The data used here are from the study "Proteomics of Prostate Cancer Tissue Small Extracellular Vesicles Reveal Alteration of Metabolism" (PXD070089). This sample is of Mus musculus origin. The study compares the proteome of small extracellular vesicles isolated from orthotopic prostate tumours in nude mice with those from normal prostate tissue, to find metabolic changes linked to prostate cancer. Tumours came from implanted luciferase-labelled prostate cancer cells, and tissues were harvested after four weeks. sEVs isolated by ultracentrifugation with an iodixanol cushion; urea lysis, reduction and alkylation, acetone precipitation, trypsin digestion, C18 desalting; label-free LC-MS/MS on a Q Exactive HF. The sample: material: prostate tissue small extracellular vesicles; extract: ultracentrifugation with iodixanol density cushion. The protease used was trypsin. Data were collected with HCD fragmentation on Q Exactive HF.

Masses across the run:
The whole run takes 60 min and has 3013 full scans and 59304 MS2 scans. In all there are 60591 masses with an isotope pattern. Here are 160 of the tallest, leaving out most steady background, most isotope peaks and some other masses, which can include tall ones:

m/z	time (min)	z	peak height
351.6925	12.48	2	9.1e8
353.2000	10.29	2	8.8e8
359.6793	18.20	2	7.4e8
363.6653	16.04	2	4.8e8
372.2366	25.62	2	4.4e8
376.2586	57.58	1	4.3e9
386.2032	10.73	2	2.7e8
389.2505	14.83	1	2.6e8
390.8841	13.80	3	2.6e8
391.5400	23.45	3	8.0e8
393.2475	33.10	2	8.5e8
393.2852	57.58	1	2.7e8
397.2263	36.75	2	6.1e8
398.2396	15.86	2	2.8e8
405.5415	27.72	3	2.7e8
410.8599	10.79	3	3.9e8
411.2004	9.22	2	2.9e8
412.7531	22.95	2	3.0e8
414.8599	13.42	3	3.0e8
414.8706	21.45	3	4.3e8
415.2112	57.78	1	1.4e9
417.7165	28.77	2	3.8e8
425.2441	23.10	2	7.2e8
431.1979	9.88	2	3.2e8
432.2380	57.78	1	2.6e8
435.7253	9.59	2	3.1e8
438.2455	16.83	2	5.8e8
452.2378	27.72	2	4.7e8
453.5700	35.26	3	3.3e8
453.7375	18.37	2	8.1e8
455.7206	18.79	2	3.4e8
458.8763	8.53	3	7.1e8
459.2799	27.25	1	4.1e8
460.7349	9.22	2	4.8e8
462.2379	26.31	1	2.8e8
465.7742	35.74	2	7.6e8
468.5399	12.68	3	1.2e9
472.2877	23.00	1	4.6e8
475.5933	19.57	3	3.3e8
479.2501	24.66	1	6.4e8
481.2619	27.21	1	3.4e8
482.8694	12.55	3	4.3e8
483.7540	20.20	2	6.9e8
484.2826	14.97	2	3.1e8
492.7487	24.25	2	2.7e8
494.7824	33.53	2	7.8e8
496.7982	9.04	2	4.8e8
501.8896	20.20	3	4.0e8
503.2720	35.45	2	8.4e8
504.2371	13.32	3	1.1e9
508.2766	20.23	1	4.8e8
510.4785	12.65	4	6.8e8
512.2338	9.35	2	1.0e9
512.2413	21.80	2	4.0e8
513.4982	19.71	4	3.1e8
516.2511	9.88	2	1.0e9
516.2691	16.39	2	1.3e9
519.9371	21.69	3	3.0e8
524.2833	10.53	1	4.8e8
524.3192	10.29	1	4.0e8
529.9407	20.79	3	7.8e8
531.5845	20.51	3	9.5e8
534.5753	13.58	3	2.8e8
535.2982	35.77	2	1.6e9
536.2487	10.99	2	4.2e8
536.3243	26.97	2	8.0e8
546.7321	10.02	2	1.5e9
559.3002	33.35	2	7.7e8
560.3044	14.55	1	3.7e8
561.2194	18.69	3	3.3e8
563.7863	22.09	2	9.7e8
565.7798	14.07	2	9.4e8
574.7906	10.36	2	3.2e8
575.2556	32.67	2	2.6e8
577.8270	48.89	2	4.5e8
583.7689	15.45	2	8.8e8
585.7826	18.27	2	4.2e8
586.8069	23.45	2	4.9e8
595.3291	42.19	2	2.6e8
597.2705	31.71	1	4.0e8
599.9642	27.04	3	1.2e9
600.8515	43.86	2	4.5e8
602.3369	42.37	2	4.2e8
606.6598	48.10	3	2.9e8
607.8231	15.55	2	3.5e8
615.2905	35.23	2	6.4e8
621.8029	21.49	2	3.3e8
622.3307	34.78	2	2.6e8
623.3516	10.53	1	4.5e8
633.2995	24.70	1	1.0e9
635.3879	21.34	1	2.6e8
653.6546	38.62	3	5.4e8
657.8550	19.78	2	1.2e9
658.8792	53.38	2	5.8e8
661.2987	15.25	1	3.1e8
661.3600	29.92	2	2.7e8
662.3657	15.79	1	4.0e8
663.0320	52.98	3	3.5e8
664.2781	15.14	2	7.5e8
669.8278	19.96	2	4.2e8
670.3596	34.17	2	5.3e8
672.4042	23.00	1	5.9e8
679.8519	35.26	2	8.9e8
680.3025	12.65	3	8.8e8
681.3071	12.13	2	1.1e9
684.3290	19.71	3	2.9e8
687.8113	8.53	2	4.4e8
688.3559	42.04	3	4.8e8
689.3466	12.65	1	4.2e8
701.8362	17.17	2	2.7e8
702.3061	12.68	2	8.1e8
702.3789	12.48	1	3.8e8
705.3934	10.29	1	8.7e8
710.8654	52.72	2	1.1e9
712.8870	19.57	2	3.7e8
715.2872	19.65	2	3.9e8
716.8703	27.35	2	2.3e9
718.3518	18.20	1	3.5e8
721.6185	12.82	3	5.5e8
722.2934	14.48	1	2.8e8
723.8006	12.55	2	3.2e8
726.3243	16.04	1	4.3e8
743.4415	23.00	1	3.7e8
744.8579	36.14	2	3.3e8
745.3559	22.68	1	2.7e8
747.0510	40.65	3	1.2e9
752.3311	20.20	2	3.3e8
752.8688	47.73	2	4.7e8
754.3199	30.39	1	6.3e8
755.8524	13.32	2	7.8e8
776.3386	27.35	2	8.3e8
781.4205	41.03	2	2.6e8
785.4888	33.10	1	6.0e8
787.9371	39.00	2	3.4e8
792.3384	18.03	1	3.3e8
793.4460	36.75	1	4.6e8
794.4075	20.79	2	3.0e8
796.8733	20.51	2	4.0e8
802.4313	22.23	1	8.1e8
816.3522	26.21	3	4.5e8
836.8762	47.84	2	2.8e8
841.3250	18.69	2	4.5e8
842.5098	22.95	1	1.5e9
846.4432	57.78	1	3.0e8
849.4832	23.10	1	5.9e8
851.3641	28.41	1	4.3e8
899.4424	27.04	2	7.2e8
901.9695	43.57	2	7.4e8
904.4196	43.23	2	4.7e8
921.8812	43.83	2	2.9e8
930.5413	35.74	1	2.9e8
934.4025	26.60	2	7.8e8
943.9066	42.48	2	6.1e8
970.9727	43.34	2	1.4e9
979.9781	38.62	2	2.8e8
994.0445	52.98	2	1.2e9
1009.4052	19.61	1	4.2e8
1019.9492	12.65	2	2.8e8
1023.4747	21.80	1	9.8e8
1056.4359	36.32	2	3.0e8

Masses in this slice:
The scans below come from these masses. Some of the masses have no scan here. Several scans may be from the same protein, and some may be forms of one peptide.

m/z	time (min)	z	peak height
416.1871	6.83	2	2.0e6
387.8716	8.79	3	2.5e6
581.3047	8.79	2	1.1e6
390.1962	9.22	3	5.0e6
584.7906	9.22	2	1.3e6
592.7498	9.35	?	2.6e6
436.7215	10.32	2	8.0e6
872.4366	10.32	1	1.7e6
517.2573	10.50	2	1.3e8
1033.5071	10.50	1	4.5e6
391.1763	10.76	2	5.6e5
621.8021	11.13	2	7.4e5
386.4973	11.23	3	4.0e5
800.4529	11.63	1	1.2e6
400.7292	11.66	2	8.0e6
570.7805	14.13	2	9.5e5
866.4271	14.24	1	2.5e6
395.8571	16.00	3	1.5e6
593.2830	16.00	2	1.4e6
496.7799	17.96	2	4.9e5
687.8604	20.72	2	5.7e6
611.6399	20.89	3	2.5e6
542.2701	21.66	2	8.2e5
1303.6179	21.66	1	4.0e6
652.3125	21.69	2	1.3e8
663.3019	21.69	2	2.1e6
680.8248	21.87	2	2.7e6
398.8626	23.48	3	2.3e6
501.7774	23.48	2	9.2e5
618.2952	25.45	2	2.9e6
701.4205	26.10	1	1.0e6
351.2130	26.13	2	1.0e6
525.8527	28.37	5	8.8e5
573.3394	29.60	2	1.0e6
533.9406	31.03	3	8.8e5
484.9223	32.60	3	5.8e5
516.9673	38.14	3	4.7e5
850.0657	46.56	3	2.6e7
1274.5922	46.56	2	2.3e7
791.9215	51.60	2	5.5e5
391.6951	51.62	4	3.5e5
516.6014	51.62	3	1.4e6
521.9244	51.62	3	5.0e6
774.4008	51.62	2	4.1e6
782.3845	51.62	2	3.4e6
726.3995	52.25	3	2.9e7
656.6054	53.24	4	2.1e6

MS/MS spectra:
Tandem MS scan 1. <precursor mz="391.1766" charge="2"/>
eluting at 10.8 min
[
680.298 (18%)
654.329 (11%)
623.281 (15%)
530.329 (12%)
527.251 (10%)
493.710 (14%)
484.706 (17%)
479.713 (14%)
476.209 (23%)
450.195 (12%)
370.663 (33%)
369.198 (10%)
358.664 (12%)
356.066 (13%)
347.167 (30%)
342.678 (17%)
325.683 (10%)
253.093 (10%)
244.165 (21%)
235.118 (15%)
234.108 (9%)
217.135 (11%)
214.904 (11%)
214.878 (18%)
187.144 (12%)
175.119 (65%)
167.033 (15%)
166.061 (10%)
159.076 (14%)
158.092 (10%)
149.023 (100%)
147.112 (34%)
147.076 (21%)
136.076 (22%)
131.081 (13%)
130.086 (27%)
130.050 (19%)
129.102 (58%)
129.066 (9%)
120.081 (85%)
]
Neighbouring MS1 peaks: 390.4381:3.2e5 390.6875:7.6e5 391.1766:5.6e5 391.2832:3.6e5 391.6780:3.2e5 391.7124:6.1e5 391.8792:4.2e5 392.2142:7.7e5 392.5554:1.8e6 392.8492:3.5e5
What it could be:
1. TGFEGDR [98%]
Interpreted peaks: 120.081: imm. F, 131.081: a2, 158.092: y1-17, 159.076: b2, 175.119: y1, 347.167: y3, 476.209: y4, 623.281: y5, 680.298: y6

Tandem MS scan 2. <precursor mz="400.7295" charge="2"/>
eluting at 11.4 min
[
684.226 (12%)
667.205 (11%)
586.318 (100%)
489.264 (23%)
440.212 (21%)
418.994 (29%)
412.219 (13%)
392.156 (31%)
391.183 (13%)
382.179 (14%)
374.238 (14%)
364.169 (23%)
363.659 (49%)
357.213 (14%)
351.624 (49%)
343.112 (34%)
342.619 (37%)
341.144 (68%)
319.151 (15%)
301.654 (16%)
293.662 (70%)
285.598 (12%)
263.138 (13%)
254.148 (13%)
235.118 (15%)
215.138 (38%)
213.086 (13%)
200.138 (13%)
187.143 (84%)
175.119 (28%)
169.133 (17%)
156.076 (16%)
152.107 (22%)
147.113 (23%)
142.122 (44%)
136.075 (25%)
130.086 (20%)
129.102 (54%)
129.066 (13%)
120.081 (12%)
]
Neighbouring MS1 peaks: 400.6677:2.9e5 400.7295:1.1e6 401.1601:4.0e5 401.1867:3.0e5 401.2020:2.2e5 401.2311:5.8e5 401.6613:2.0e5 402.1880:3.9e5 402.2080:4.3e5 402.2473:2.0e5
What it could be:
1. LTPDQVK [95%]
Interpreted peaks: 129.102: y1-18, 130.086: y1-17, 147.113: y1, 187.143: a2, 215.138: b2, 293.662: y5^2, 341.144: PDQ internal, 357.213: y3-17, 374.238: y3, 440.212: PDQV internal, 489.264: y4, 586.318: y5

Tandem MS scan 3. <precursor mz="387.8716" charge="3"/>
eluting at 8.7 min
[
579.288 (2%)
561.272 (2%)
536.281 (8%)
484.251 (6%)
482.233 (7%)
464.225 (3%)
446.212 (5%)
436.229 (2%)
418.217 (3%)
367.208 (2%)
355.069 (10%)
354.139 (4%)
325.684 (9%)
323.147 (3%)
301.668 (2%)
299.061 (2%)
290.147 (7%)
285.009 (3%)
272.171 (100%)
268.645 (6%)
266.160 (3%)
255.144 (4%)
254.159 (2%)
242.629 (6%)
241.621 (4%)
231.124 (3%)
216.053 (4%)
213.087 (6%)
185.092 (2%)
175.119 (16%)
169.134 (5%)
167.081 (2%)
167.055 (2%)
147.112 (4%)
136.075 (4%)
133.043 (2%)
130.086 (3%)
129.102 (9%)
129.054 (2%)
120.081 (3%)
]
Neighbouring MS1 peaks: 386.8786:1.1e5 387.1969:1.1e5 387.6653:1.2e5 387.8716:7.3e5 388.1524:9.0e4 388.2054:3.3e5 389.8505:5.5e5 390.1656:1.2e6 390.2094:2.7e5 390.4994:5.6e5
What it could be:
1. KHTDPVPDPR [99%]
Interpreted peaks: 175.119: y1, 185.092: DP-28 internal, 213.087: DP internal, 241.621: b4^2, 242.629: y4^2, 254.159: y2-18, 255.144: y2-17, 266.160: b2, 272.171: y2, 290.147: b5^2, 354.139: HTD internal, 367.208: b3, 464.225: b4-18, 482.233: b4, 484.251: y4, 561.272: b5-18, 579.288: b5

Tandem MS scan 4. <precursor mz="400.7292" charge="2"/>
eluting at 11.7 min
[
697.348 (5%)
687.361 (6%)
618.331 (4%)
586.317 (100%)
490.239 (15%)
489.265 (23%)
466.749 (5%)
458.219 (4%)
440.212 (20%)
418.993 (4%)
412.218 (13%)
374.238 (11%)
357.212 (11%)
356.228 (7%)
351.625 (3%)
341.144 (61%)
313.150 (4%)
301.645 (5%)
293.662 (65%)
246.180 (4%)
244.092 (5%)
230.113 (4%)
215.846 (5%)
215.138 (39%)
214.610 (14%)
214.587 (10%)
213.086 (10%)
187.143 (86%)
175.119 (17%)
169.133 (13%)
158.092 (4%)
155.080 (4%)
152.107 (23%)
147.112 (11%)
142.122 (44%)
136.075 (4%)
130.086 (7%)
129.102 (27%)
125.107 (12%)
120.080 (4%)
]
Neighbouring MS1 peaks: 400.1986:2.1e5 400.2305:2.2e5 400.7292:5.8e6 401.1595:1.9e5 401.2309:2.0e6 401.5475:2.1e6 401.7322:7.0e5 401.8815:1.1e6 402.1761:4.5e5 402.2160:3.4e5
Same precursor as scan 2 and at about the same time. The peaks in common include scan 2's b2, y1, y3, y4, y5 and y5^2.
What it could be:
1. LTPDQVK [99%]
Interpreted peaks: 129.102: y1-18, 130.086: y1-17, 147.112: y1, 187.143: a2, 213.086: PD internal, 215.138: b2, 244.092: DQ internal, 246.180: y2, 293.662: y5^2, 341.144: PDQ internal, 356.228: y3-18, 357.212: y3-17, 374.238: y3, 440.212: PDQV internal, 489.265: y4, 586.317: y5, 687.361: y6

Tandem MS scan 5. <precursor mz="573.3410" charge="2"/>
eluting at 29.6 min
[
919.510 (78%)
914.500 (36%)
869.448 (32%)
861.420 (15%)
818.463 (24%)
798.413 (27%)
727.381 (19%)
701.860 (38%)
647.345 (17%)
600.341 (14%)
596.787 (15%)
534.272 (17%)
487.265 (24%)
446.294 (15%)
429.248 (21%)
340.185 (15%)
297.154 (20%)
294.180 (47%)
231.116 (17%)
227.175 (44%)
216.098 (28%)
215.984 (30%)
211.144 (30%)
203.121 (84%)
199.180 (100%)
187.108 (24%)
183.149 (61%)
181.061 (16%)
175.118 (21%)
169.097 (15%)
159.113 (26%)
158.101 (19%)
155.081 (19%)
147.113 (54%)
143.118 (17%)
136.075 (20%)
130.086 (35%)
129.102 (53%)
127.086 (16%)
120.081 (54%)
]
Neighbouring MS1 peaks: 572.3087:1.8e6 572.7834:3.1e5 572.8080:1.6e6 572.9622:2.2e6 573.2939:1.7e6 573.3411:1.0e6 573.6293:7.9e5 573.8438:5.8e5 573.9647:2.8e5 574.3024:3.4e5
What it could be:
1. ILTGESVSVIK [80%]
2. anything else [20%]
Interpreted peaks: 129.102: y1-18, 130.086: y1-17, 147.113: y1, 199.180: a2, 227.175: b2, 446.294: y4, 818.463: y8, 919.510: y9

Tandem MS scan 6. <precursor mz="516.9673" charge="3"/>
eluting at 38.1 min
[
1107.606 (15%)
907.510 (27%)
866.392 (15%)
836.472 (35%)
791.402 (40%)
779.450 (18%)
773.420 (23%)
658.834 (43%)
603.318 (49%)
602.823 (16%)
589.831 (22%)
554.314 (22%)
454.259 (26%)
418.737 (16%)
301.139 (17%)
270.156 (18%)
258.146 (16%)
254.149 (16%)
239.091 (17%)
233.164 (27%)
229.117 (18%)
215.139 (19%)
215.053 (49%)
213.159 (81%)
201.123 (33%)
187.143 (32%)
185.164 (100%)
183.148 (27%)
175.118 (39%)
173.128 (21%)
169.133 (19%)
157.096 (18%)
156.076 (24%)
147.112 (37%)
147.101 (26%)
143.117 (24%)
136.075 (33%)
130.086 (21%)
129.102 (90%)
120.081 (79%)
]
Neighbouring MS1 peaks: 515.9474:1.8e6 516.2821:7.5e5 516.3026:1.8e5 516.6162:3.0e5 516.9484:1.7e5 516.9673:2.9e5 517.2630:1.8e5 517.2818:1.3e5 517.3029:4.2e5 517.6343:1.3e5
What it could be:
1. VGLTASLAGPHSILGR [90%]
Interpreted peaks: 129.102: a2, 157.096: b2, 175.118: y1, 418.737: y8^2, 454.259: y9^2, 554.314: y11^2, 589.831: y12^2, 779.450: y7, 836.472: y8, 907.510: y9, 1107.606: y11

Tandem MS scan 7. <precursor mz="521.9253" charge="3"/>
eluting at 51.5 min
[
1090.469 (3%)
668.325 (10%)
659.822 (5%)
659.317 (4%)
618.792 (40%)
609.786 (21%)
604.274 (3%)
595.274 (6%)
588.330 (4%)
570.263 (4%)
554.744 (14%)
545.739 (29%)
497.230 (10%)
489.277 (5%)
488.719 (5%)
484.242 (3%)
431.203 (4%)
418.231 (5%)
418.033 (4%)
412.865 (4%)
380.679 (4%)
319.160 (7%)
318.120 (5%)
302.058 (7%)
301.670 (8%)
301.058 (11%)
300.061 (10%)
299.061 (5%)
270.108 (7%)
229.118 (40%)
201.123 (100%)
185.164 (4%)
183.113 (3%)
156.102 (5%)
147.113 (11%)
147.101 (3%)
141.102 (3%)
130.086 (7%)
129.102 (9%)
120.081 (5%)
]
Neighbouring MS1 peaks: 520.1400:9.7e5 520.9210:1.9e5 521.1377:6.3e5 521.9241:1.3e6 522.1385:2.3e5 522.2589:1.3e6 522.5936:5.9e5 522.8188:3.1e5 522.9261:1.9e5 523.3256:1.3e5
What it could be:
1. DIVPGDIVEVAVGDK with a calcium ion in place of two protons (+37.947 Da); the site is not settled [90%]
Interpreted peaks: 129.102: y1-18, 130.086: y1-17, 147.113: y1, 201.123: a2, 229.118: b2, 319.160: y3, 412.865: y12^3, 418.231: y4, 570.263: y11^2, 588.330: y6, 609.786: y12-18^2, 618.792: y12^2, 659.317: y13-18^2, 659.822: y13-18^2 13C, 668.325: y13^2

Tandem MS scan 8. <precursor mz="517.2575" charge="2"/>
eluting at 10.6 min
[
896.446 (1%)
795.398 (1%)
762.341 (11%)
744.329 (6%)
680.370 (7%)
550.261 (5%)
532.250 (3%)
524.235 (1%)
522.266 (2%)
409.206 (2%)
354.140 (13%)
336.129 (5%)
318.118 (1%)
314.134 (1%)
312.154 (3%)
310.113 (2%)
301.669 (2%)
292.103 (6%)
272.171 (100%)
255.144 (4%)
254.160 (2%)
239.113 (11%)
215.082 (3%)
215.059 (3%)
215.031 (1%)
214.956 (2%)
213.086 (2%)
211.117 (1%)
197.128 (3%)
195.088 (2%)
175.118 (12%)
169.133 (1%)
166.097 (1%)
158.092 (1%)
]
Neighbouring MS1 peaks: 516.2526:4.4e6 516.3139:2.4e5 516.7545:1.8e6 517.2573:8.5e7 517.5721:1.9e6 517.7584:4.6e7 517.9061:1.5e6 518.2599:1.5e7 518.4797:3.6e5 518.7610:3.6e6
Compared with scan 3, this peptide measures about 128.09 Da lighter. The peaks in common include scan 3's y1 and y2. Moved by the same mass: scan 3's b3 to 239.113 (b2 here), b4 to 354.140 (b3 here).
What it could be:
1. HTDPVPDPR [99%]
Interpreted peaks: 158.092: y1-17, 169.133: PV-28 internal, 175.118: y1, 197.128: PV internal, 211.117: a2, 213.086: DP internal, 239.113: b2, 254.160: y2-18, 255.144: y2-17, 272.171: y2, 312.154: DPV internal, 314.134: TDP internal, 336.129: b3-18, 354.140: b3, 409.206: DPVP internal, 522.266: a5, 532.250: b5-18, 550.261: b5, 680.370: y6, 744.329: b7-18, 762.341: b7, 795.398: y7, 896.446: y8

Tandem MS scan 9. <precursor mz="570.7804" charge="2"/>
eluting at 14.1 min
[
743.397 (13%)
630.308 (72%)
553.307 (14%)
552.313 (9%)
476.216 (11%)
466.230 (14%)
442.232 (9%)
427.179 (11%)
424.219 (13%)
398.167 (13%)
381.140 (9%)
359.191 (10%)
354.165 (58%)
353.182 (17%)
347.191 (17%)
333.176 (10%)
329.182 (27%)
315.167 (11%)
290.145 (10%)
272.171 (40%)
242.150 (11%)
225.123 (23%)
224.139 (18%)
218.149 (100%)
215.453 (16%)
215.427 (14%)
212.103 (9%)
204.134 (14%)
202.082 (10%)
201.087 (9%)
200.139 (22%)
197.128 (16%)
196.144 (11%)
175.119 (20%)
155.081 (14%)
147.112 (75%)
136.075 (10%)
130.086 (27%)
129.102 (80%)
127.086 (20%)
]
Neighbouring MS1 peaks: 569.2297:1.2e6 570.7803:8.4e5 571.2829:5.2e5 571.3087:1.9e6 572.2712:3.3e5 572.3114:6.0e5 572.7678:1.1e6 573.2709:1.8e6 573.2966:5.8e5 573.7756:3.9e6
What it could be:
1. GPNELPAEEGK [99%]
Interpreted peaks: 127.086: a2, 129.102: y1-18, 130.086: y1-17, 147.112: y1, 155.081: b2, 204.134: y2, 315.167: y3-18, 333.176: y3, 381.140: b4-17, 398.167: b4, 427.179: PAEE internal, 630.308: y6, 743.397: y7

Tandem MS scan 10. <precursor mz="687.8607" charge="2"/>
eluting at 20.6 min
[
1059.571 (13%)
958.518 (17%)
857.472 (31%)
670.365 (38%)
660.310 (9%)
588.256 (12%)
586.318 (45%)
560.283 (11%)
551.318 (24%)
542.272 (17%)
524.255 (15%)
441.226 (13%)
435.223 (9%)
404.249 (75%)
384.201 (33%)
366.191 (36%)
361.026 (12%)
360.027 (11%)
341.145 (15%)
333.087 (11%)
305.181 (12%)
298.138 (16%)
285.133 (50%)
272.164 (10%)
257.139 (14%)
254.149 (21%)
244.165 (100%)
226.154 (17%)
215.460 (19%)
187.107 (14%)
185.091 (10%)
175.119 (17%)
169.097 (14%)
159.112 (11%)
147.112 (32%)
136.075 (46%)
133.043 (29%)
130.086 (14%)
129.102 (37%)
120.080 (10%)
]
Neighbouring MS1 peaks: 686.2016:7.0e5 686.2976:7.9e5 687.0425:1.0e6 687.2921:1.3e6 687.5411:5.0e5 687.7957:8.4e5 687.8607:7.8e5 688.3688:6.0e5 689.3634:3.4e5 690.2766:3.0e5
What it could be:
1. VSETTGLTPDQVK [99%]
Interpreted peaks: 129.102: y1-18, 130.086: y1-17, 147.112: y1, 159.112: a2, 169.097: b2-18, 187.107: b2, 298.138: b3-18, 341.145: PDQ internal, 586.318: y5, 857.472: y8, 958.518: y9, 1059.571: y10

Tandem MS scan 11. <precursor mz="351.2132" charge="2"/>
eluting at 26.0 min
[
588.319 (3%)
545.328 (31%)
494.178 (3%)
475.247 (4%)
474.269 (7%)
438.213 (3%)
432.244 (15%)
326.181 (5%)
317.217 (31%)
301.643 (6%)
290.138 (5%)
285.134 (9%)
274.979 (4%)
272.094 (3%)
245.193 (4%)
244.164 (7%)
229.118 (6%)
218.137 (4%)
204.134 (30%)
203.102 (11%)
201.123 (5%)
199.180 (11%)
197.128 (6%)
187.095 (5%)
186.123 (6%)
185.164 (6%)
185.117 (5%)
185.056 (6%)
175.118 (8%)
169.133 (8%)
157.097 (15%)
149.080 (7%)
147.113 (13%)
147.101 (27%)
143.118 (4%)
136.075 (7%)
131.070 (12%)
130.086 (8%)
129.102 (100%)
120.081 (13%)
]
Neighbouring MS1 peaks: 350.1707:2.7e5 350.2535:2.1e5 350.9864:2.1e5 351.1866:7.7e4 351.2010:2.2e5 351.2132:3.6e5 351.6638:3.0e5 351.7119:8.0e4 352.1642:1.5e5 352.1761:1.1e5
What it could be:
1. GVLDIGK [98%]
Interpreted peaks: 129.102: a2, 130.086: y1-17, 147.113: y1, 157.097: b2, 186.123: y2-18, 201.123: LD-28 internal, 204.134: y2, 229.118: LD internal, 317.217: y3, 432.244: y4, 545.328: y5

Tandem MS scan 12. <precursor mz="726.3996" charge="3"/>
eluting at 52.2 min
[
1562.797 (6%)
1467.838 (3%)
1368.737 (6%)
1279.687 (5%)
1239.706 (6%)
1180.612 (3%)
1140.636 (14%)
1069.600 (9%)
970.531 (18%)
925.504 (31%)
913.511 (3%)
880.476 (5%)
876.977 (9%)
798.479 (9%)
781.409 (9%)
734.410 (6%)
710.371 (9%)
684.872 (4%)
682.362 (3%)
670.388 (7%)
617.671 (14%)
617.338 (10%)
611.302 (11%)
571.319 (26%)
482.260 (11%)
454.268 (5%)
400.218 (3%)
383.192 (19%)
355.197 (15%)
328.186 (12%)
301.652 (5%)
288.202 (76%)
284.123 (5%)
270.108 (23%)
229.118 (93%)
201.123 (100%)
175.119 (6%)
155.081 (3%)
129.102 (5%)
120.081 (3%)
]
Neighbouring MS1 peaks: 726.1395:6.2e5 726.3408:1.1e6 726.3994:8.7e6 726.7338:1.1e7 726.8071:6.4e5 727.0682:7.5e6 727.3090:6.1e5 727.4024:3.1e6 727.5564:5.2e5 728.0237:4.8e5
What it could be:
1. DIVPGDIVEVAVGDKVPADIR [50%]
2. DIVPGDIVEVAVGDKVPADLR [50%]
The I/L forms fit the peaks equally well.
Interpreted peaks for the first candidate: 155.081: PG internal, 175.119: y1, 201.123: a2, 229.118: b2, 270.108: PGD internal, 284.123: PAD internal, 288.202: y2, 328.186: b3, 383.192: PGDI internal, 400.218: VGDK internal, 454.268: a5, 482.260: b5, 571.319: y5, 611.302: PGDIVE internal, 617.338: y18^3, 617.671: y18^3 13C, 670.388: y6, 684.872: y13^2, 710.371: b7, 734.410: y14^2, 798.479: y7, 876.977: y17^2, 913.511: y8, 925.504: y18^2, 970.531: y9, 1069.600: y10, 1140.636: y11, 1239.706: y12, 1368.737: y13

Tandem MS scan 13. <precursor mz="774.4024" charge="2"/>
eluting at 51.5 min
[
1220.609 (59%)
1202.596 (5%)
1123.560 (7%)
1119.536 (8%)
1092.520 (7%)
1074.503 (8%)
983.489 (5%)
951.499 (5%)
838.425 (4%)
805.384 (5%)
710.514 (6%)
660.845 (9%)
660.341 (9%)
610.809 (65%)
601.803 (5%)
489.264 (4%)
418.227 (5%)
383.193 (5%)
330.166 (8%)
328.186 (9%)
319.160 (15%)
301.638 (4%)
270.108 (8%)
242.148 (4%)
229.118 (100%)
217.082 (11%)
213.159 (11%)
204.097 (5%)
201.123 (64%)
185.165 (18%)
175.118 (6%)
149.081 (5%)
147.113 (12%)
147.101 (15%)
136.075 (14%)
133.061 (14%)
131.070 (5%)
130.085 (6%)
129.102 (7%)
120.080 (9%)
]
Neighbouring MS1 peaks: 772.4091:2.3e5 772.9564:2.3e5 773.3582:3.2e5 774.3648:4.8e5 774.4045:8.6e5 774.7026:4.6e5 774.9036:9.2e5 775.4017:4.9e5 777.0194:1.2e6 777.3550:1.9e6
Compared with scan 7, the neutral mass is about 15.96 Da lighter. The peaks in common include that scan's b2, y1, y3 and y4. Shifted by that mass, divided by the ion's charge: that scan's y12^2 to 610.809, y13^2 to 660.341.
What it could be:
1. DIVPGDIVEVAVGDK plus a sodium ion in place of a proton (+21.982 Da), site not determined [90%]
Interpreted peaks: 129.102: y1-18, 130.085: y1-17, 147.113: y1, 185.165: IV-28 internal, 201.123: a2, 213.159: IV internal, 229.118: b2, 270.108: PGD internal, 319.160: y3, 328.186: b3, 383.193: PGDI internal, 418.227: y4, 489.264: y5, 601.803: y12-18^2, 610.809: y12^2, 660.341: y13^2, 660.845: y13^2 13C, 838.425: y8, 951.499: y9, 1123.560: y11, 1202.596: y12-18, 1220.609: y12

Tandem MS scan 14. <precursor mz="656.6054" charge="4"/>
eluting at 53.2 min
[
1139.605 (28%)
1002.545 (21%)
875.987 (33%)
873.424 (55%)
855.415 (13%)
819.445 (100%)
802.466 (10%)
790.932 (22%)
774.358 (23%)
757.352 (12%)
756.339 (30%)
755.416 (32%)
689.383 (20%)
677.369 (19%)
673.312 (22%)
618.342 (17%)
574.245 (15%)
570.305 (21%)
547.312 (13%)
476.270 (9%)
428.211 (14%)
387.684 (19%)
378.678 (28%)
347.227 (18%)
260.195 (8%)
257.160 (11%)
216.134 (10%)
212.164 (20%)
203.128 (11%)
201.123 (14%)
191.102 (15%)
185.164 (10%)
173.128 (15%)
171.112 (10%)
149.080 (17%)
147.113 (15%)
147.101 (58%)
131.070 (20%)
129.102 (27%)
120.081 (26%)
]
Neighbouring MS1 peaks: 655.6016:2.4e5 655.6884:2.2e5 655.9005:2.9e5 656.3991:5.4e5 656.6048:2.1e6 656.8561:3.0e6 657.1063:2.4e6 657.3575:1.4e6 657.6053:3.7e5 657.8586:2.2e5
What it could be:
1. SKDDQVTVIGAGVTLHEALAAAESLK [99%]
Interpreted peaks: 129.102: y1-18, 147.113: y1, 171.112: IG internal, 173.128: VT-28 internal, 201.123: VT internal, 216.134: b2, 260.195: y2, 347.227: y3, 378.678: b7-18^2, 387.684: b7^2, 428.211: b8-18^2, 476.270: y4, 547.312: y5, 570.305: y11^2, 574.245: b5, 618.342: y6, 673.312: b6, 677.369: y13^2, 689.383: y7, 755.416: y15^2, 774.358: b7, 790.932: y16^2, 802.466: y8, 819.445: y17^2, 855.415: b8-18, 873.424: b8, 875.987: y18^2, 1002.545: y10, 1139.605: y11

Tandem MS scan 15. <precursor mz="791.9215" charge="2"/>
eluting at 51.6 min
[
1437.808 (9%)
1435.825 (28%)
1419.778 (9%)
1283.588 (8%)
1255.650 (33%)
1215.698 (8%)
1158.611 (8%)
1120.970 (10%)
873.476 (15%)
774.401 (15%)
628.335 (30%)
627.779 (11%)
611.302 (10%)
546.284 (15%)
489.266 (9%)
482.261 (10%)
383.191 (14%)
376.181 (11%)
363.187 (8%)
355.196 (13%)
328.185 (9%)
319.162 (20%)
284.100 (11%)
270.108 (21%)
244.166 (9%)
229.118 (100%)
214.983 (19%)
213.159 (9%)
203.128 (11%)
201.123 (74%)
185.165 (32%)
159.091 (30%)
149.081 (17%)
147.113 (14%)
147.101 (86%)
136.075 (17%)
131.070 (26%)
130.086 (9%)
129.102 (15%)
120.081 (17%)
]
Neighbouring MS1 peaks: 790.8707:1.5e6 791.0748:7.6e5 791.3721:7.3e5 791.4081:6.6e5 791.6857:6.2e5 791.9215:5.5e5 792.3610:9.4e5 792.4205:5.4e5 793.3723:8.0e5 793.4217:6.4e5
Against scan 7, the neutral mass is about 19.07 Da heavier. The peaks in common include scan 7's b2 and y1. Moved by the same mass, divided by the ion's charge: that scan's y12^2 to 628.335.
What it could be:
1. DIVPGDIVEVAVGD[Carbamidomethyl]K [55%]
2. DIVPGDIVE[Carbamidomethyl]VAVGDK [30%]
Positional isomers that this scan does not fully resolve.
Interpreted peaks for the first candidate: 129.102: y1-18, 130.086: y1-17, 147.113: y1, 185.165: IV-28 internal, 201.123: a2, 213.159: IV internal, 229.118: b2, 270.108: PGD internal, 319.162: y2, 328.185: b3, 376.181: y3, 383.191: PGDI internal, 482.261: b5, 546.284: y5, 611.302: PGDIVE internal, 628.335: y12^2, 774.401: y7, 873.476: y8, 1158.611: y11, 1255.650: y12

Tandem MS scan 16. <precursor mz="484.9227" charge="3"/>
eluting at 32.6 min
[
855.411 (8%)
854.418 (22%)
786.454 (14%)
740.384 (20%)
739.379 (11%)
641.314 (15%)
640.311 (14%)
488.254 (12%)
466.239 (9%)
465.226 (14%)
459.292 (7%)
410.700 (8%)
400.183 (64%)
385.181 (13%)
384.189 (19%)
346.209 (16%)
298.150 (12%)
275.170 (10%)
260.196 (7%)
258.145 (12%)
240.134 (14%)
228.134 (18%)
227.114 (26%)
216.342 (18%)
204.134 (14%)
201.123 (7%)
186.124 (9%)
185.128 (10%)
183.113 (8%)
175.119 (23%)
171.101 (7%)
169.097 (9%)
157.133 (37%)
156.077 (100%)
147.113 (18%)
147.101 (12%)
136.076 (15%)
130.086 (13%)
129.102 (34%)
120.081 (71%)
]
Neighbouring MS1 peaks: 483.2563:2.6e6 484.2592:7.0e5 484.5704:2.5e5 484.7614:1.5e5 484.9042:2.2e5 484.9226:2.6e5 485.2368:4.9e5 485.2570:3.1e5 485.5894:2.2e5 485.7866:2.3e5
What it could be:
1. KN[Deamidated]MLFSGTNIAAGK [85%]
2. anything else [15%]
Interpreted peaks: 120.081: imm. F, 129.102: y1-18, 130.086: y1-17, 147.113: y1, 186.124: y2-18, 204.134: y2, 258.145: y3-17, 275.170: y3, 346.209: y4, 459.292: y5, 488.254: b4

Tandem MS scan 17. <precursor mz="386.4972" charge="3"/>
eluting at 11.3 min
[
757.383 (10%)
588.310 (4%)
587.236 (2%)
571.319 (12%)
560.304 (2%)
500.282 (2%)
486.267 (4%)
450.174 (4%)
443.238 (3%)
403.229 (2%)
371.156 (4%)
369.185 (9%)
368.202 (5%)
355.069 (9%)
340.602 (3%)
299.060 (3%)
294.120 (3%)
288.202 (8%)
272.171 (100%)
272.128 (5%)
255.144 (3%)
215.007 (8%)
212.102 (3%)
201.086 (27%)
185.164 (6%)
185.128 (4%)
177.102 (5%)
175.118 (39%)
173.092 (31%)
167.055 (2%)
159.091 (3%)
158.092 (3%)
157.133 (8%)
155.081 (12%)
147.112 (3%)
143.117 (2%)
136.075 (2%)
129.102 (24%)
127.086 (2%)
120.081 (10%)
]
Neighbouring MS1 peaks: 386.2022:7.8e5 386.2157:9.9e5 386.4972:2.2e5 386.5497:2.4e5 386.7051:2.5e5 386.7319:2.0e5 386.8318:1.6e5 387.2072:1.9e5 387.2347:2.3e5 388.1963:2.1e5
What it could be:
1. PGFDGPHC[Carbamidomethyl]DR [98%]
Interpreted peaks: 120.081: imm. F, 127.086: a2, 155.081: b2, 158.092: y1-17, 175.118: y1, 294.120: y4^2, 371.156: y6^2, 450.174: y3, 587.236: y4

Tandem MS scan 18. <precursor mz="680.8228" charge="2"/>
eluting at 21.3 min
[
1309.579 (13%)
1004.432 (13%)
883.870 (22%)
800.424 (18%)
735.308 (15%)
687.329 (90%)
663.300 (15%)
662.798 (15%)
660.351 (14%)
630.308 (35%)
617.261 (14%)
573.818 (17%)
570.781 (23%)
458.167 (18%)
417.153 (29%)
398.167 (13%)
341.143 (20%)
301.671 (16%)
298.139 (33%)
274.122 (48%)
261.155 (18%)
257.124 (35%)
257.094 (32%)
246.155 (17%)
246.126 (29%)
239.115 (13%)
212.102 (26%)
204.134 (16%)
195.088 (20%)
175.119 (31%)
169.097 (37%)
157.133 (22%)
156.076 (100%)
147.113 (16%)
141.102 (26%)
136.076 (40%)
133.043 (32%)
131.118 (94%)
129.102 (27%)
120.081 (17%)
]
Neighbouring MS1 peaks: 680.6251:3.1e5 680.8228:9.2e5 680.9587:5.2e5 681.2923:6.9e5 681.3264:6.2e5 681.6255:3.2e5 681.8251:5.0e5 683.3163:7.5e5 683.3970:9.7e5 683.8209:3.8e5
What it could be:
1. YGPNELPAEE[Carbamidomethyl]GK [20%]
2. YGPNELPAE[Carbamidomethyl]EGK [20%]
3. anything else [60%]
Positional isomers that this scan does not fully resolve.
Interpreted peaks for the first candidate: 129.102: y1-18, 136.076: imm. Y, 147.113: y1, 204.134: y2, 570.781: y10^2, 687.329: y6

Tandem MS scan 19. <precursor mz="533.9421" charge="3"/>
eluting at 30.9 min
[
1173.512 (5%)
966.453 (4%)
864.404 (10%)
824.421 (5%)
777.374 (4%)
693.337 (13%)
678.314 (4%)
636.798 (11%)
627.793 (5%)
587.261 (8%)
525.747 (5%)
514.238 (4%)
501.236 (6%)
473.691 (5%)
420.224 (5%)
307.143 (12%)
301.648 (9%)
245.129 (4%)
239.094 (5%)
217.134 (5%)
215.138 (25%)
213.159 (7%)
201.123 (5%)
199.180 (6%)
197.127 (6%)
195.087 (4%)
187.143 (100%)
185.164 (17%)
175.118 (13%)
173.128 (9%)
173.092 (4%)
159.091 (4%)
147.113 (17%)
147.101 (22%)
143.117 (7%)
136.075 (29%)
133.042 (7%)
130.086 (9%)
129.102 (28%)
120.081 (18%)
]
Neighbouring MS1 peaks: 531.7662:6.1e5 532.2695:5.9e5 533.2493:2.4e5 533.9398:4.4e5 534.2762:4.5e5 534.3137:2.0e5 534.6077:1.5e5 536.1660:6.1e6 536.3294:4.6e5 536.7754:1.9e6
What it could be:
1. TIIVDGHSVEELC[Carbamidomethyl]K [99%]
Interpreted peaks: 129.102: y1-18, 130.086: y1-17, 133.042: imm. C(cam), 147.113: y1, 185.164: IV-28 internal, 187.143: a2, 195.087: GH internal, 197.127: b2-18, 213.159: IV internal, 215.138: b2, 307.143: y2, 420.224: y3, 501.236: y8^2, 587.261: y10^2, 627.793: y11-18^2, 636.798: y11^2, 678.314: y5, 693.337: y12^2, 777.374: y6, 864.404: y7, 1173.512: y10

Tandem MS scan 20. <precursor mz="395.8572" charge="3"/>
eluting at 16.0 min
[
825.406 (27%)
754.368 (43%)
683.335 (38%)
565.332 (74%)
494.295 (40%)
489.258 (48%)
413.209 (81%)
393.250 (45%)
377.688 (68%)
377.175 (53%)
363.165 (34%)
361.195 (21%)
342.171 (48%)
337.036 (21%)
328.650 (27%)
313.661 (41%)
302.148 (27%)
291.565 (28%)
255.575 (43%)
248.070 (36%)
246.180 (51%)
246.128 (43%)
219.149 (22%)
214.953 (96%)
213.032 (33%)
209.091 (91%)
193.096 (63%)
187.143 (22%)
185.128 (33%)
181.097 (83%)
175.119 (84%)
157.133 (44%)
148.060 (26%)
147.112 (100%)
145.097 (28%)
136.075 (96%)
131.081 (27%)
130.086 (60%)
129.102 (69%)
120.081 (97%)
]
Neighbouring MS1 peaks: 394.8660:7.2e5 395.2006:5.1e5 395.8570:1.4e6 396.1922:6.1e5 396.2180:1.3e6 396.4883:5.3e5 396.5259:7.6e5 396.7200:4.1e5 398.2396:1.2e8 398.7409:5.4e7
What it could be:
1. SC[Carbamidomethyl]LAAGHQWR [99%]
Interpreted peaks: 175.119: y1, 248.070: b2, 313.661: y4^2, 342.171: y5^2, 361.195: y2, 377.688: y6^2, 413.209: y7^2, 489.258: y3, 683.335: y5, 754.368: y6, 825.406: y7

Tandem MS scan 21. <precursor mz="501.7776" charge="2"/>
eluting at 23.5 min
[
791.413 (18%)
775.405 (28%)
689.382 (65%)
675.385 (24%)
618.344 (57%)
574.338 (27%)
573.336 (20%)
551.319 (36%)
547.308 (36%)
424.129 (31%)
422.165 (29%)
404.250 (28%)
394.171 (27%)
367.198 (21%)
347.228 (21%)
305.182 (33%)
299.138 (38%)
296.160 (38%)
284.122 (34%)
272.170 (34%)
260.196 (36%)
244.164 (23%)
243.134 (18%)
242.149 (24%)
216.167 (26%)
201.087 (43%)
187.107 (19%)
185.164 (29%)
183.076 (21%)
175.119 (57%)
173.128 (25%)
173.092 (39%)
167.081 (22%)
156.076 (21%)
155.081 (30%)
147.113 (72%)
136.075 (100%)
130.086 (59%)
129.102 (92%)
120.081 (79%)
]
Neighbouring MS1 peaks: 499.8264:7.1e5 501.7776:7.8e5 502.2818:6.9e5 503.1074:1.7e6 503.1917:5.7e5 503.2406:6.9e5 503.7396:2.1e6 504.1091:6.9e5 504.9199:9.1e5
Compared with scan 14, this peptide measures about 1620.85 Da lighter. Recurring here: scan 14's y1, y2, y3, y5, y6 and y7.
What it could be:
1. EALAAAESLK [99%]
Interpreted peaks: 129.102: y1-18, 130.086: y1-17, 147.113: y1, 173.092: a2, 183.076: b2-18, 201.087: b2, 260.196: y2, 296.160: b3-18, 347.228: y3, 367.198: b4-18, 547.308: y5, 618.344: y6, 689.382: y7

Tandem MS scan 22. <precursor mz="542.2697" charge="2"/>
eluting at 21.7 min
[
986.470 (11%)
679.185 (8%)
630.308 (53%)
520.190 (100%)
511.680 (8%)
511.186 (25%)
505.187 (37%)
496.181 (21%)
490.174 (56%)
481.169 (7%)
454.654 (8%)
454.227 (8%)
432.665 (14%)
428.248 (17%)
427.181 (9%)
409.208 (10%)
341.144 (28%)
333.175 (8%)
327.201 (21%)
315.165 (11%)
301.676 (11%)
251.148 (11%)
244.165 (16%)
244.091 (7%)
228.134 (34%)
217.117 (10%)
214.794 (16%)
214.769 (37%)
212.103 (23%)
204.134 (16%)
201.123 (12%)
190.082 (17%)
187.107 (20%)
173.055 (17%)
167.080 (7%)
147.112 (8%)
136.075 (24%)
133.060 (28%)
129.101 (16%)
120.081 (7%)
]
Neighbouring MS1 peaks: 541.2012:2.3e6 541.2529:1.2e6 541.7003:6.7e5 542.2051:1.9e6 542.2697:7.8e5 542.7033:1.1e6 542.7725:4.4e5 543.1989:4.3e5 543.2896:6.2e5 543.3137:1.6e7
Compared with scan 9, this peptide measures about 57.02 Da lighter. Shared peaks include that scan's y1, y2, y3 and y6. Shifted by that mass: scan 9's b4 to 341.144 (b3 here).
What it could be:
1. PNELPAEEGK [99%]
Interpreted peaks: 129.101: y1-18, 147.112: y1, 187.107: y2-17, 204.134: y2, 212.103: b2, 315.165: y3-18, 333.175: y3, 341.144: b3, 427.181: PAEE internal, 454.227: b4, 630.308: y6, 986.470: y9

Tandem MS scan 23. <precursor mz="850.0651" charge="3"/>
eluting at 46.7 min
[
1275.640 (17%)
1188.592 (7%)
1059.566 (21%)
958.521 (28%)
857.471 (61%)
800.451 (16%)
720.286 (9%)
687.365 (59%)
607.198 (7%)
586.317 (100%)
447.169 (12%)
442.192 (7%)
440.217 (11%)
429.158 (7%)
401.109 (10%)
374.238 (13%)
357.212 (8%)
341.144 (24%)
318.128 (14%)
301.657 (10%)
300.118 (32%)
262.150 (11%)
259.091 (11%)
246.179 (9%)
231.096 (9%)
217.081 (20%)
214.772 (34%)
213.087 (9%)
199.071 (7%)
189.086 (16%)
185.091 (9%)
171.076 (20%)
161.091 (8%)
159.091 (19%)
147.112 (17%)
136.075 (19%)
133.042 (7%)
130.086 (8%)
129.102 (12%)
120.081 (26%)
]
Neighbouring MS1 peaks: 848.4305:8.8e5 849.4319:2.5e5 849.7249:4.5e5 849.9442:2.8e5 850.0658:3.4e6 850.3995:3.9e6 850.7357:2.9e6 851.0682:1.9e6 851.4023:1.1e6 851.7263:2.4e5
Compared with scan 10, this peptide measures about 1173.47 Da heavier. The peaks in common include that scan's y1, y5, y8, y9 and y10.
What it could be:
1. STEEC[Carbamidomethyl]LSYFGVSETTGLTPDQVK [99%]
Interpreted peaks: 120.081: imm. F, 129.102: y1-18, 130.086: y1-17, 133.042: imm. C(cam), 136.075: imm. Y, 147.112: y1, 161.091: a2, 171.076: b2-18, 185.091: PD-28 internal, 189.086: b2, 199.071: SE-18 internal, 213.087: PD internal, 217.081: SE internal, 231.096: TE internal, 246.179: y2, 259.091: EE internal, 300.118: b3-18, 318.128: b3, 341.144: PDQ internal, 357.212: y3-17, 374.238: y3, 429.158: b4-18, 442.192: TPDQ internal, 447.169: b4, 586.317: y5, 607.198: b5, 687.365: y6, 720.286: b6, 800.451: y7, 857.471: y8, 958.521: y9, 1059.566: y10, 1275.640: y12

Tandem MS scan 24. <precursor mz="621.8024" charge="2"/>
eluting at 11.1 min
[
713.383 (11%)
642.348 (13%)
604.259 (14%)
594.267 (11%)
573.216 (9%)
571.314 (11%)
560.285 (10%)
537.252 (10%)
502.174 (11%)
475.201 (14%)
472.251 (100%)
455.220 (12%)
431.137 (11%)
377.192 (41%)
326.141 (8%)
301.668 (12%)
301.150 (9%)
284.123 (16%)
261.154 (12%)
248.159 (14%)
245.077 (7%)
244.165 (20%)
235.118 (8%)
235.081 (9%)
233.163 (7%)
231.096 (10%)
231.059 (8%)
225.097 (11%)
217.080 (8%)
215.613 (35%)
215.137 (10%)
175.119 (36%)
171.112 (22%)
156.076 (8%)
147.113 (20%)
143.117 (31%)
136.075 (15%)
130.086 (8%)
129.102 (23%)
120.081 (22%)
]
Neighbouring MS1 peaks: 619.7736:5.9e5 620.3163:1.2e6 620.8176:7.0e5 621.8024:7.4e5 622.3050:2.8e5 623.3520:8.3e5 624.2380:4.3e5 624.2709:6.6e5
What it could be:
1. VADDEAAVPNNK [99%]
Interpreted peaks: 129.102: y1-18, 130.086: y1-17, 143.117: a2, 147.113: y1, 171.112: b2, 261.154: y2, 326.141: PNN internal, 431.137: ADDE internal, 455.220: y4-17, 472.251: y4, 571.314: y5, 642.348: y6, 713.383: y7

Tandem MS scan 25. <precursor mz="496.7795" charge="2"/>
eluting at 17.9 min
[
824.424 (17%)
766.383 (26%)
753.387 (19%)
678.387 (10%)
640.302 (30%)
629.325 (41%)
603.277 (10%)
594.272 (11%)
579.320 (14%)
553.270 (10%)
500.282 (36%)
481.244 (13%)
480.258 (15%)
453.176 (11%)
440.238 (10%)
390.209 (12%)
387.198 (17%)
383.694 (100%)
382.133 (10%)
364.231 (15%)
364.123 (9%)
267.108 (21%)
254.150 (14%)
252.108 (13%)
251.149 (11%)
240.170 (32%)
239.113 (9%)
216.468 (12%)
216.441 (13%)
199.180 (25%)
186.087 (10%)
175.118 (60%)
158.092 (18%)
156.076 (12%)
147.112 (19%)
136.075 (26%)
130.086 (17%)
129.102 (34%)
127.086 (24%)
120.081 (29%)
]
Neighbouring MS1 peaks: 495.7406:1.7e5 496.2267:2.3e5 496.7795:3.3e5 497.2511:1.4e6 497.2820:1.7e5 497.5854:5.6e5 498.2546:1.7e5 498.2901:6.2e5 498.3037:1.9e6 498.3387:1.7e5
What it could be:
1. LLHELPDR [99%]
Interpreted peaks: 158.092: y1-17, 175.118: y1, 199.180: a2, 239.113: HE-28 internal, 251.149: LH internal, 267.108: HE internal, 364.231: b3, 383.694: y6^2, 387.198: y3, 440.238: y7^2, 500.282: y4, 629.325: y5, 766.383: y6

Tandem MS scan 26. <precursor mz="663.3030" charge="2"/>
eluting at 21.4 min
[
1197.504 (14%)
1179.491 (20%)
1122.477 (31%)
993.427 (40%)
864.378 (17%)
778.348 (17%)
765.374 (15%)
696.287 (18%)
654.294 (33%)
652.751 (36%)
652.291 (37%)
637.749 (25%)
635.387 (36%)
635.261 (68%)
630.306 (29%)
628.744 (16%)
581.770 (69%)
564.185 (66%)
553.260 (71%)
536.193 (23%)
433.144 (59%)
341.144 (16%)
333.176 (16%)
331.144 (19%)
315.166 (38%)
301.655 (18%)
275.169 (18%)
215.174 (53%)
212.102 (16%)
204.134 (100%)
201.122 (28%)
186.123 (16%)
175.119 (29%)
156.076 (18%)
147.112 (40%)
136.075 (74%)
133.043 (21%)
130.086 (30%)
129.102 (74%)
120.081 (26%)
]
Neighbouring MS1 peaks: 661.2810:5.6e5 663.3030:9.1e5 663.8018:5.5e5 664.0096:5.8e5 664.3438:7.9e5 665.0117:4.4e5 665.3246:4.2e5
What it could be: unassigned

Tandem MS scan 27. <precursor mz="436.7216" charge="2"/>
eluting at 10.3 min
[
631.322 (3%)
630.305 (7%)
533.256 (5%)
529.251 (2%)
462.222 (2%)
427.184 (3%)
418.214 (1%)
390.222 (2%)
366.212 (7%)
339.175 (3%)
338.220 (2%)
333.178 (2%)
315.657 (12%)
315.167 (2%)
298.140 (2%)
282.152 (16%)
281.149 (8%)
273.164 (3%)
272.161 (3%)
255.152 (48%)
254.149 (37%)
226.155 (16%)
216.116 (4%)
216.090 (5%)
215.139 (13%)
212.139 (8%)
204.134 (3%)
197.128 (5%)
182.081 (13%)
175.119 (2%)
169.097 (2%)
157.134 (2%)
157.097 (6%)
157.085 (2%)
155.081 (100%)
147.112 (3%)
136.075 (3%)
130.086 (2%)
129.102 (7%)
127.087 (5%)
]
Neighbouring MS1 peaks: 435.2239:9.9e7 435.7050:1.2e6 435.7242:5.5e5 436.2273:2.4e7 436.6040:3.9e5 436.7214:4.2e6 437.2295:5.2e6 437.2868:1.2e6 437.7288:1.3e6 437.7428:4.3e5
Relative to scan 22, the neutral mass is about 211.10 Da lighter. The peaks in common include scan 22's y1, y2, y3 and y6.
What it could be:
1. ELPAEEGK [90%]
Interpreted peaks: 129.102: y1-18, 130.086: y1-17, 147.112: y1, 204.134: y2, 215.139: a2, 315.167: y3-18, 315.657: y6^2, 333.178: y3, 462.222: y4, 533.256: y5, 630.305: y6

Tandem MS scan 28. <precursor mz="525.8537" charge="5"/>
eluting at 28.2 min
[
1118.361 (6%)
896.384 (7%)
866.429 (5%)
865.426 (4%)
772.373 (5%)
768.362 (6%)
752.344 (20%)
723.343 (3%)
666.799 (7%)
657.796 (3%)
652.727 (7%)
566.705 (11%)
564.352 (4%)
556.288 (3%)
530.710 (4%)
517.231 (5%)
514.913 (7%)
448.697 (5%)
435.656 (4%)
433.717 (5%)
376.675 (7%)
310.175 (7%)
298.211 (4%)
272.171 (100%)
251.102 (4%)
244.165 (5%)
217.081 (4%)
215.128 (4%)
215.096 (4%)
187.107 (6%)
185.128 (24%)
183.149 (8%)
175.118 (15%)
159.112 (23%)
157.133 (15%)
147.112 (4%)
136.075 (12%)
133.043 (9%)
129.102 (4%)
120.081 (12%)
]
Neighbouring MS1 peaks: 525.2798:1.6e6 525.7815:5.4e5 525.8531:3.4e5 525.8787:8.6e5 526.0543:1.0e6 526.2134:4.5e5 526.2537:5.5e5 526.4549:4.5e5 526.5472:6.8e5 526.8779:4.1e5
What it could be:
1. FLHASPDVSEPIEGLHPNEDEHR [90%]
Interpreted peaks: 120.081: imm. F, 175.118: y1, 448.697: y7^2, 514.913: y13^3, 517.231: y8^2, 556.288: b5, 657.796: y11-18^2, 666.799: y11^2, 723.343: y12^2, 768.362: b7, 865.426: b16^2, 896.384: y7

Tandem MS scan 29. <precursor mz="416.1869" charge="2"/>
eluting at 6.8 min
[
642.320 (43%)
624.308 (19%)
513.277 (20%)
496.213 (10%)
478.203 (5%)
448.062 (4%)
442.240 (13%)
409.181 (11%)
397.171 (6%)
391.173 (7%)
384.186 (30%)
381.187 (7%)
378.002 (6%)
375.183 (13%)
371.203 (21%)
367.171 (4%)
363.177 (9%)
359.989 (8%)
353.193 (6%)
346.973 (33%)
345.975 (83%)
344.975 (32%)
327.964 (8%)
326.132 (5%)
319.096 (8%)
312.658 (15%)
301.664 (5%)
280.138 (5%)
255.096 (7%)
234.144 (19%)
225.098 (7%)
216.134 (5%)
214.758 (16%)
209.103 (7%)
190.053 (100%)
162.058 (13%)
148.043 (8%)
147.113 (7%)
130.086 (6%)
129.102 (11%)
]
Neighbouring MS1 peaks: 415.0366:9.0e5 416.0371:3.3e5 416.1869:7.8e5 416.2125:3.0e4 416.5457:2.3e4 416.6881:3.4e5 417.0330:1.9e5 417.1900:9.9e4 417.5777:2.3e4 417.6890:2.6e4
What it could be:
1. [Acetyl]-M[Oxidation]EAAHSK [99%]
Interpreted peaks: 129.102: y1-18, 130.086: y1-17, 147.113: y1, 162.058: a1, 190.053: b1, 209.103: AH internal, 216.134: y2-18, 225.098: HS internal, 234.144: y2, 255.096: b2-64, 280.138: AAH internal, 312.658: y6-18^2, 319.096: b2, 326.132: b3-64, 353.193: y3-18, 367.171: AAHS internal, 371.203: y3, 384.186: parent-64^2, 397.171: b4-64, 409.181: EAAH internal, 442.240: y4, 513.277: y5, 624.308: y6-18, 642.320: y6

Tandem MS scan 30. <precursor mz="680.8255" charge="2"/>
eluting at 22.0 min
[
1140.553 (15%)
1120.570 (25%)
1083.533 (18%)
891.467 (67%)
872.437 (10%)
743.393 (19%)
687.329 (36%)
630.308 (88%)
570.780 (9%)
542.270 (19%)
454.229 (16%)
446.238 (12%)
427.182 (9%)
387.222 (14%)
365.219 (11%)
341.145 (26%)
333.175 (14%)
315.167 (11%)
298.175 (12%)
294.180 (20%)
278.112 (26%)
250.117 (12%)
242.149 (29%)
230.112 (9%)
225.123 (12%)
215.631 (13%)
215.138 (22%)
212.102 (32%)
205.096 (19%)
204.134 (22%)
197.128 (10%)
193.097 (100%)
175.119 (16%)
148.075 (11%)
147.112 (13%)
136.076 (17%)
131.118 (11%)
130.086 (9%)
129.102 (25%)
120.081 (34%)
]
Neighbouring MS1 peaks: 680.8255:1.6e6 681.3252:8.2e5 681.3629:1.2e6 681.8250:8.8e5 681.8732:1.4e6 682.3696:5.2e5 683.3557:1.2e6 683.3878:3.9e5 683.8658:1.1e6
What it could be: no reliable match

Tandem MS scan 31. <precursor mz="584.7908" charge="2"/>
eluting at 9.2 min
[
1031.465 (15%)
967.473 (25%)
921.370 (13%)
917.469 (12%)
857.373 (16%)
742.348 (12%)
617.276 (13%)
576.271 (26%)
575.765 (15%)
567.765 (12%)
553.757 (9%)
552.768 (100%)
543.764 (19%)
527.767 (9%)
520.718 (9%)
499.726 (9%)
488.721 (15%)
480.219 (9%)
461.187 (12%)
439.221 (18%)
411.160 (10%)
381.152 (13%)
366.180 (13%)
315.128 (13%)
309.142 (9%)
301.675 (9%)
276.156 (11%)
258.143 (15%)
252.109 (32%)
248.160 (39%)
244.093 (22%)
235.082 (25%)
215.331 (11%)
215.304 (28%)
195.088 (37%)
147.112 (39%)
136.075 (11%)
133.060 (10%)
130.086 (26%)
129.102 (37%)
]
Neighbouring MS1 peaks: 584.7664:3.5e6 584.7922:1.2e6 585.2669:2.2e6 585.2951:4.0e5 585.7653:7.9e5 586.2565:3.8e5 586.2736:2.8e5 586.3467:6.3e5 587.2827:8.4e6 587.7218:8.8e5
What it could be:
1. NHEVHIYEK [99%]
Interpreted peaks: 129.102: y1-18, 130.086: y1-17, 136.075: imm. Y, 147.112: y1, 235.082: b2-17, 252.109: b2, 258.143: y2-18, 276.156: y2, 309.142: b5^2, 381.152: b3, 439.221: y3, 480.219: b4, 527.767: y8^2, 576.271: parent-17^2, 617.276: b5, 917.469: y7

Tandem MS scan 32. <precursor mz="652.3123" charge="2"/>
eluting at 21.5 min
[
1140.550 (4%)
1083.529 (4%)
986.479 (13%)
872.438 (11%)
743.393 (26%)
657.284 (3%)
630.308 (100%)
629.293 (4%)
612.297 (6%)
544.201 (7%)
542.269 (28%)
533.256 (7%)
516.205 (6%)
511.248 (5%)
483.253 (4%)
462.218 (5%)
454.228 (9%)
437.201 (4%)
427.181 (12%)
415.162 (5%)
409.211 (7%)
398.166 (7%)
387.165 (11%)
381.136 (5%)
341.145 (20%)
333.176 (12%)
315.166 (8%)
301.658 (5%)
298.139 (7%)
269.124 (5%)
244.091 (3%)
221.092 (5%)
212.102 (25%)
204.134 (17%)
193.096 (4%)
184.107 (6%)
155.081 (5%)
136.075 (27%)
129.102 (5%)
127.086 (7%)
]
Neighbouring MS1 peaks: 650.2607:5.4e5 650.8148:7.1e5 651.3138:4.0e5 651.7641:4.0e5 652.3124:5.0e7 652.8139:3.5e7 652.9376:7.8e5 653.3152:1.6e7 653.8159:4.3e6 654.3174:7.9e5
Compared with scan 9, this peptide measures about 163.06 Da heavier. Shared peaks include scan 9's y2, y3, y6 and y7.
What it could be:
1. YGPNELPAEEGK [99%]
Interpreted peaks: 127.086: GP-28 internal, 129.102: y1-18, 136.075: imm. Y, 155.081: GP internal, 184.107: PN-28 internal, 193.096: a2, 204.134: y2, 212.102: PN internal, 221.092: b2, 244.091: NE internal, 269.124: GPN internal, 298.139: PAE internal, 315.166: y3-18, 333.176: y3, 341.145: PNE internal, 398.166: GPNE internal, 415.162: b4-17, 427.181: PAEE internal, 454.228: PNEL internal, 462.218: y4, 533.256: y5, 542.269: y10^2, 544.201: b5-17, 612.297: y6-18, 630.308: y6, 657.284: b6-17, 743.393: y7, 872.438: y8, 986.479: y9, 1083.529: y10, 1140.550: y11

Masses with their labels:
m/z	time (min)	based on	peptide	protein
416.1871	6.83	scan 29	[Acetyl]-M[Oxidation]EAAHSK	Atp2a1
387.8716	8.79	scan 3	KHTDPVPDPR	Atp2a1 (or a close relative)
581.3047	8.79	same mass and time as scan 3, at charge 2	KHTDPVPDPR	Atp2a1 (or a close relative)
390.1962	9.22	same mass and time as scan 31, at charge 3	NHEVHIYEK	Arpc1b
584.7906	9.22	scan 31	NHEVHIYEK	Arpc1b
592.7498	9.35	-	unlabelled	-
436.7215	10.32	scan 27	ELPAEEGK	Atp2a1 (or a close relative)
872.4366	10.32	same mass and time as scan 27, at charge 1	ELPAEEGK	Atp2a1 (or a close relative)
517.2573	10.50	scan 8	HTDPVPDPR	Atp2a1 (or a close relative)
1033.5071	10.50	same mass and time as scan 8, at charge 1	HTDPVPDPR	Atp2a1 (or a close relative)
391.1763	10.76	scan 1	TGFEGDR	Lama5
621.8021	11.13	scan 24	VADDEAAVPNNK	Ldhb
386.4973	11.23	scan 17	PGFDGPHC[Carbamidomethyl]DR	Lama5
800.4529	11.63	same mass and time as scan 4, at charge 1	LTPDQVK	Atp2a1
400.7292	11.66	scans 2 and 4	LTPDQVK	Atp2a1
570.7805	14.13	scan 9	GPNELPAEEGK	Atp2a1
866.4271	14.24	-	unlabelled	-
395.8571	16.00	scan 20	SC[Carbamidomethyl]LAAGHQWR	Fitm1
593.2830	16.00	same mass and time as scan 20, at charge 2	SC[Carbamidomethyl]LAAGHQWR	Fitm1
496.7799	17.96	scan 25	LLHELPDR	Fitm1
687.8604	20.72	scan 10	VSETTGLTPDQVK	Atp2a1
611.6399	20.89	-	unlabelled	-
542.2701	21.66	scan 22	PNELPAEEGK	Atp2a1
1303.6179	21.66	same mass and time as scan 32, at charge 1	YGPNELPAEEGK	Atp2a1
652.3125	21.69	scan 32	YGPNELPAEEGK	Atp2a1
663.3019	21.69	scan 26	unlabelled	-
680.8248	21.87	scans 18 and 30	YGPNELPAEE[Carbamidomethyl]GK (only a guess)	Atp2a1, if the peptide is right
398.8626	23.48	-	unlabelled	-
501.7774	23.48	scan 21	EALAAAESLK	Tkt
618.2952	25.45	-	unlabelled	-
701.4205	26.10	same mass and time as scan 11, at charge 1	GVLDIGK	Cd36
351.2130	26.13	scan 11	GVLDIGK	Cd36
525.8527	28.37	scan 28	FLHASPDVSEPIEGLHPNEDEHR	Cd36
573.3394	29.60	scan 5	ILTGESVSVIK (uncertain)	Atp2a1 (or a close relative), if the peptide is right
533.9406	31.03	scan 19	TIIVDGHSVEELC[Carbamidomethyl]K	Tkt
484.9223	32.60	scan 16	KN[Deamidated]MLFSGTNIAAGK	Atp2a1 (or a close relative)
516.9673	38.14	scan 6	VGLTASLAGPHSILGR	Sod3
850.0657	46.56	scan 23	STEEC[Carbamidomethyl]LSYFGVSETTGLTPDQVK	Atp2a1
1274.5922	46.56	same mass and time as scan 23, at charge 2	STEEC[Carbamidomethyl]LSYFGVSETTGLTPDQVK	Atp2a1
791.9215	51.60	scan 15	DIVPGDIVEVAVGD[Carbamidomethyl]K (site uncertain)	Atp2a1 (or a close relative)
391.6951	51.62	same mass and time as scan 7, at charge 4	DIVPGDIVEVAVGDK + a calcium ion in place of two protons (+37.947 Da) (site open)	Atp2a1 (or a close relative)
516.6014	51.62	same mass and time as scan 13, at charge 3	DIVPGDIVEVAVGDK and a sodium ion in place of a proton (+21.982 Da), position not fixed by the fragments	Atp2a1 (or a close relative)
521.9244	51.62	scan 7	DIVPGDIVEVAVGDK plus a calcium ion in place of two protons (+37.947 Da), site not determined	Atp2a1 (or a close relative)
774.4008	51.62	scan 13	DIVPGDIVEVAVGDK + a sodium ion in place of a proton (+21.982 Da) (site open)	Atp2a1 (or a close relative)
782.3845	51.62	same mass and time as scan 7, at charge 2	DIVPGDIVEVAVGDK, carrying a calcium ion in place of two protons (+37.947 Da) at an undetermined site	Atp2a1 (or a close relative)
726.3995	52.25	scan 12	DIVPGDIVEVAVGDKVPADIR (I or L uncertain)	Atp2a1 (or a close relative)
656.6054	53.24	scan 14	SKDDQVTVIGAGVTLHEALAAAESLK	Tkt

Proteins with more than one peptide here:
- Scans 1 and 17: 2 peptides of Laminin subunit alpha-5 (Lama5, Q61001). These scans cover residues 570-576 and 615-624 of its 3718 residues.
- Scans 2, 3, 4, 7, 8, 9, 10, 12, 13, 15, 16, 22, 23, 27, 29 and 32: 13 peptides of Sarcoplasmic/endoplasmic reticulum calcium ATPase 1 (Atp2a1, Q8R429). These scans cover residues 1-30, 36-47, 144-164, 189-198 and 205-218 of its 994 residues. 6 of the peptides could also come from a close relative. Scans 5 and 18 may belong here too.
- Scans 11 and 28: 2 peptides of Platelet glycoprotein 4 (Cd36, Q08857). These scans cover residues 326-332 and 346-368 of its 472 residues.
- Scans 14, 19 and 21: 3 peptides of Transketolase (Tkt, P40142). These scans cover residues 213-226 and 498-523 of its 623 residues.
- Scans 20 and 25: 2 peptides of Fat storage-inducing transmembrane protein 1 (Fitm1, Q91V79). These scans cover residues 161-168 and 170-179 of its 292 residues.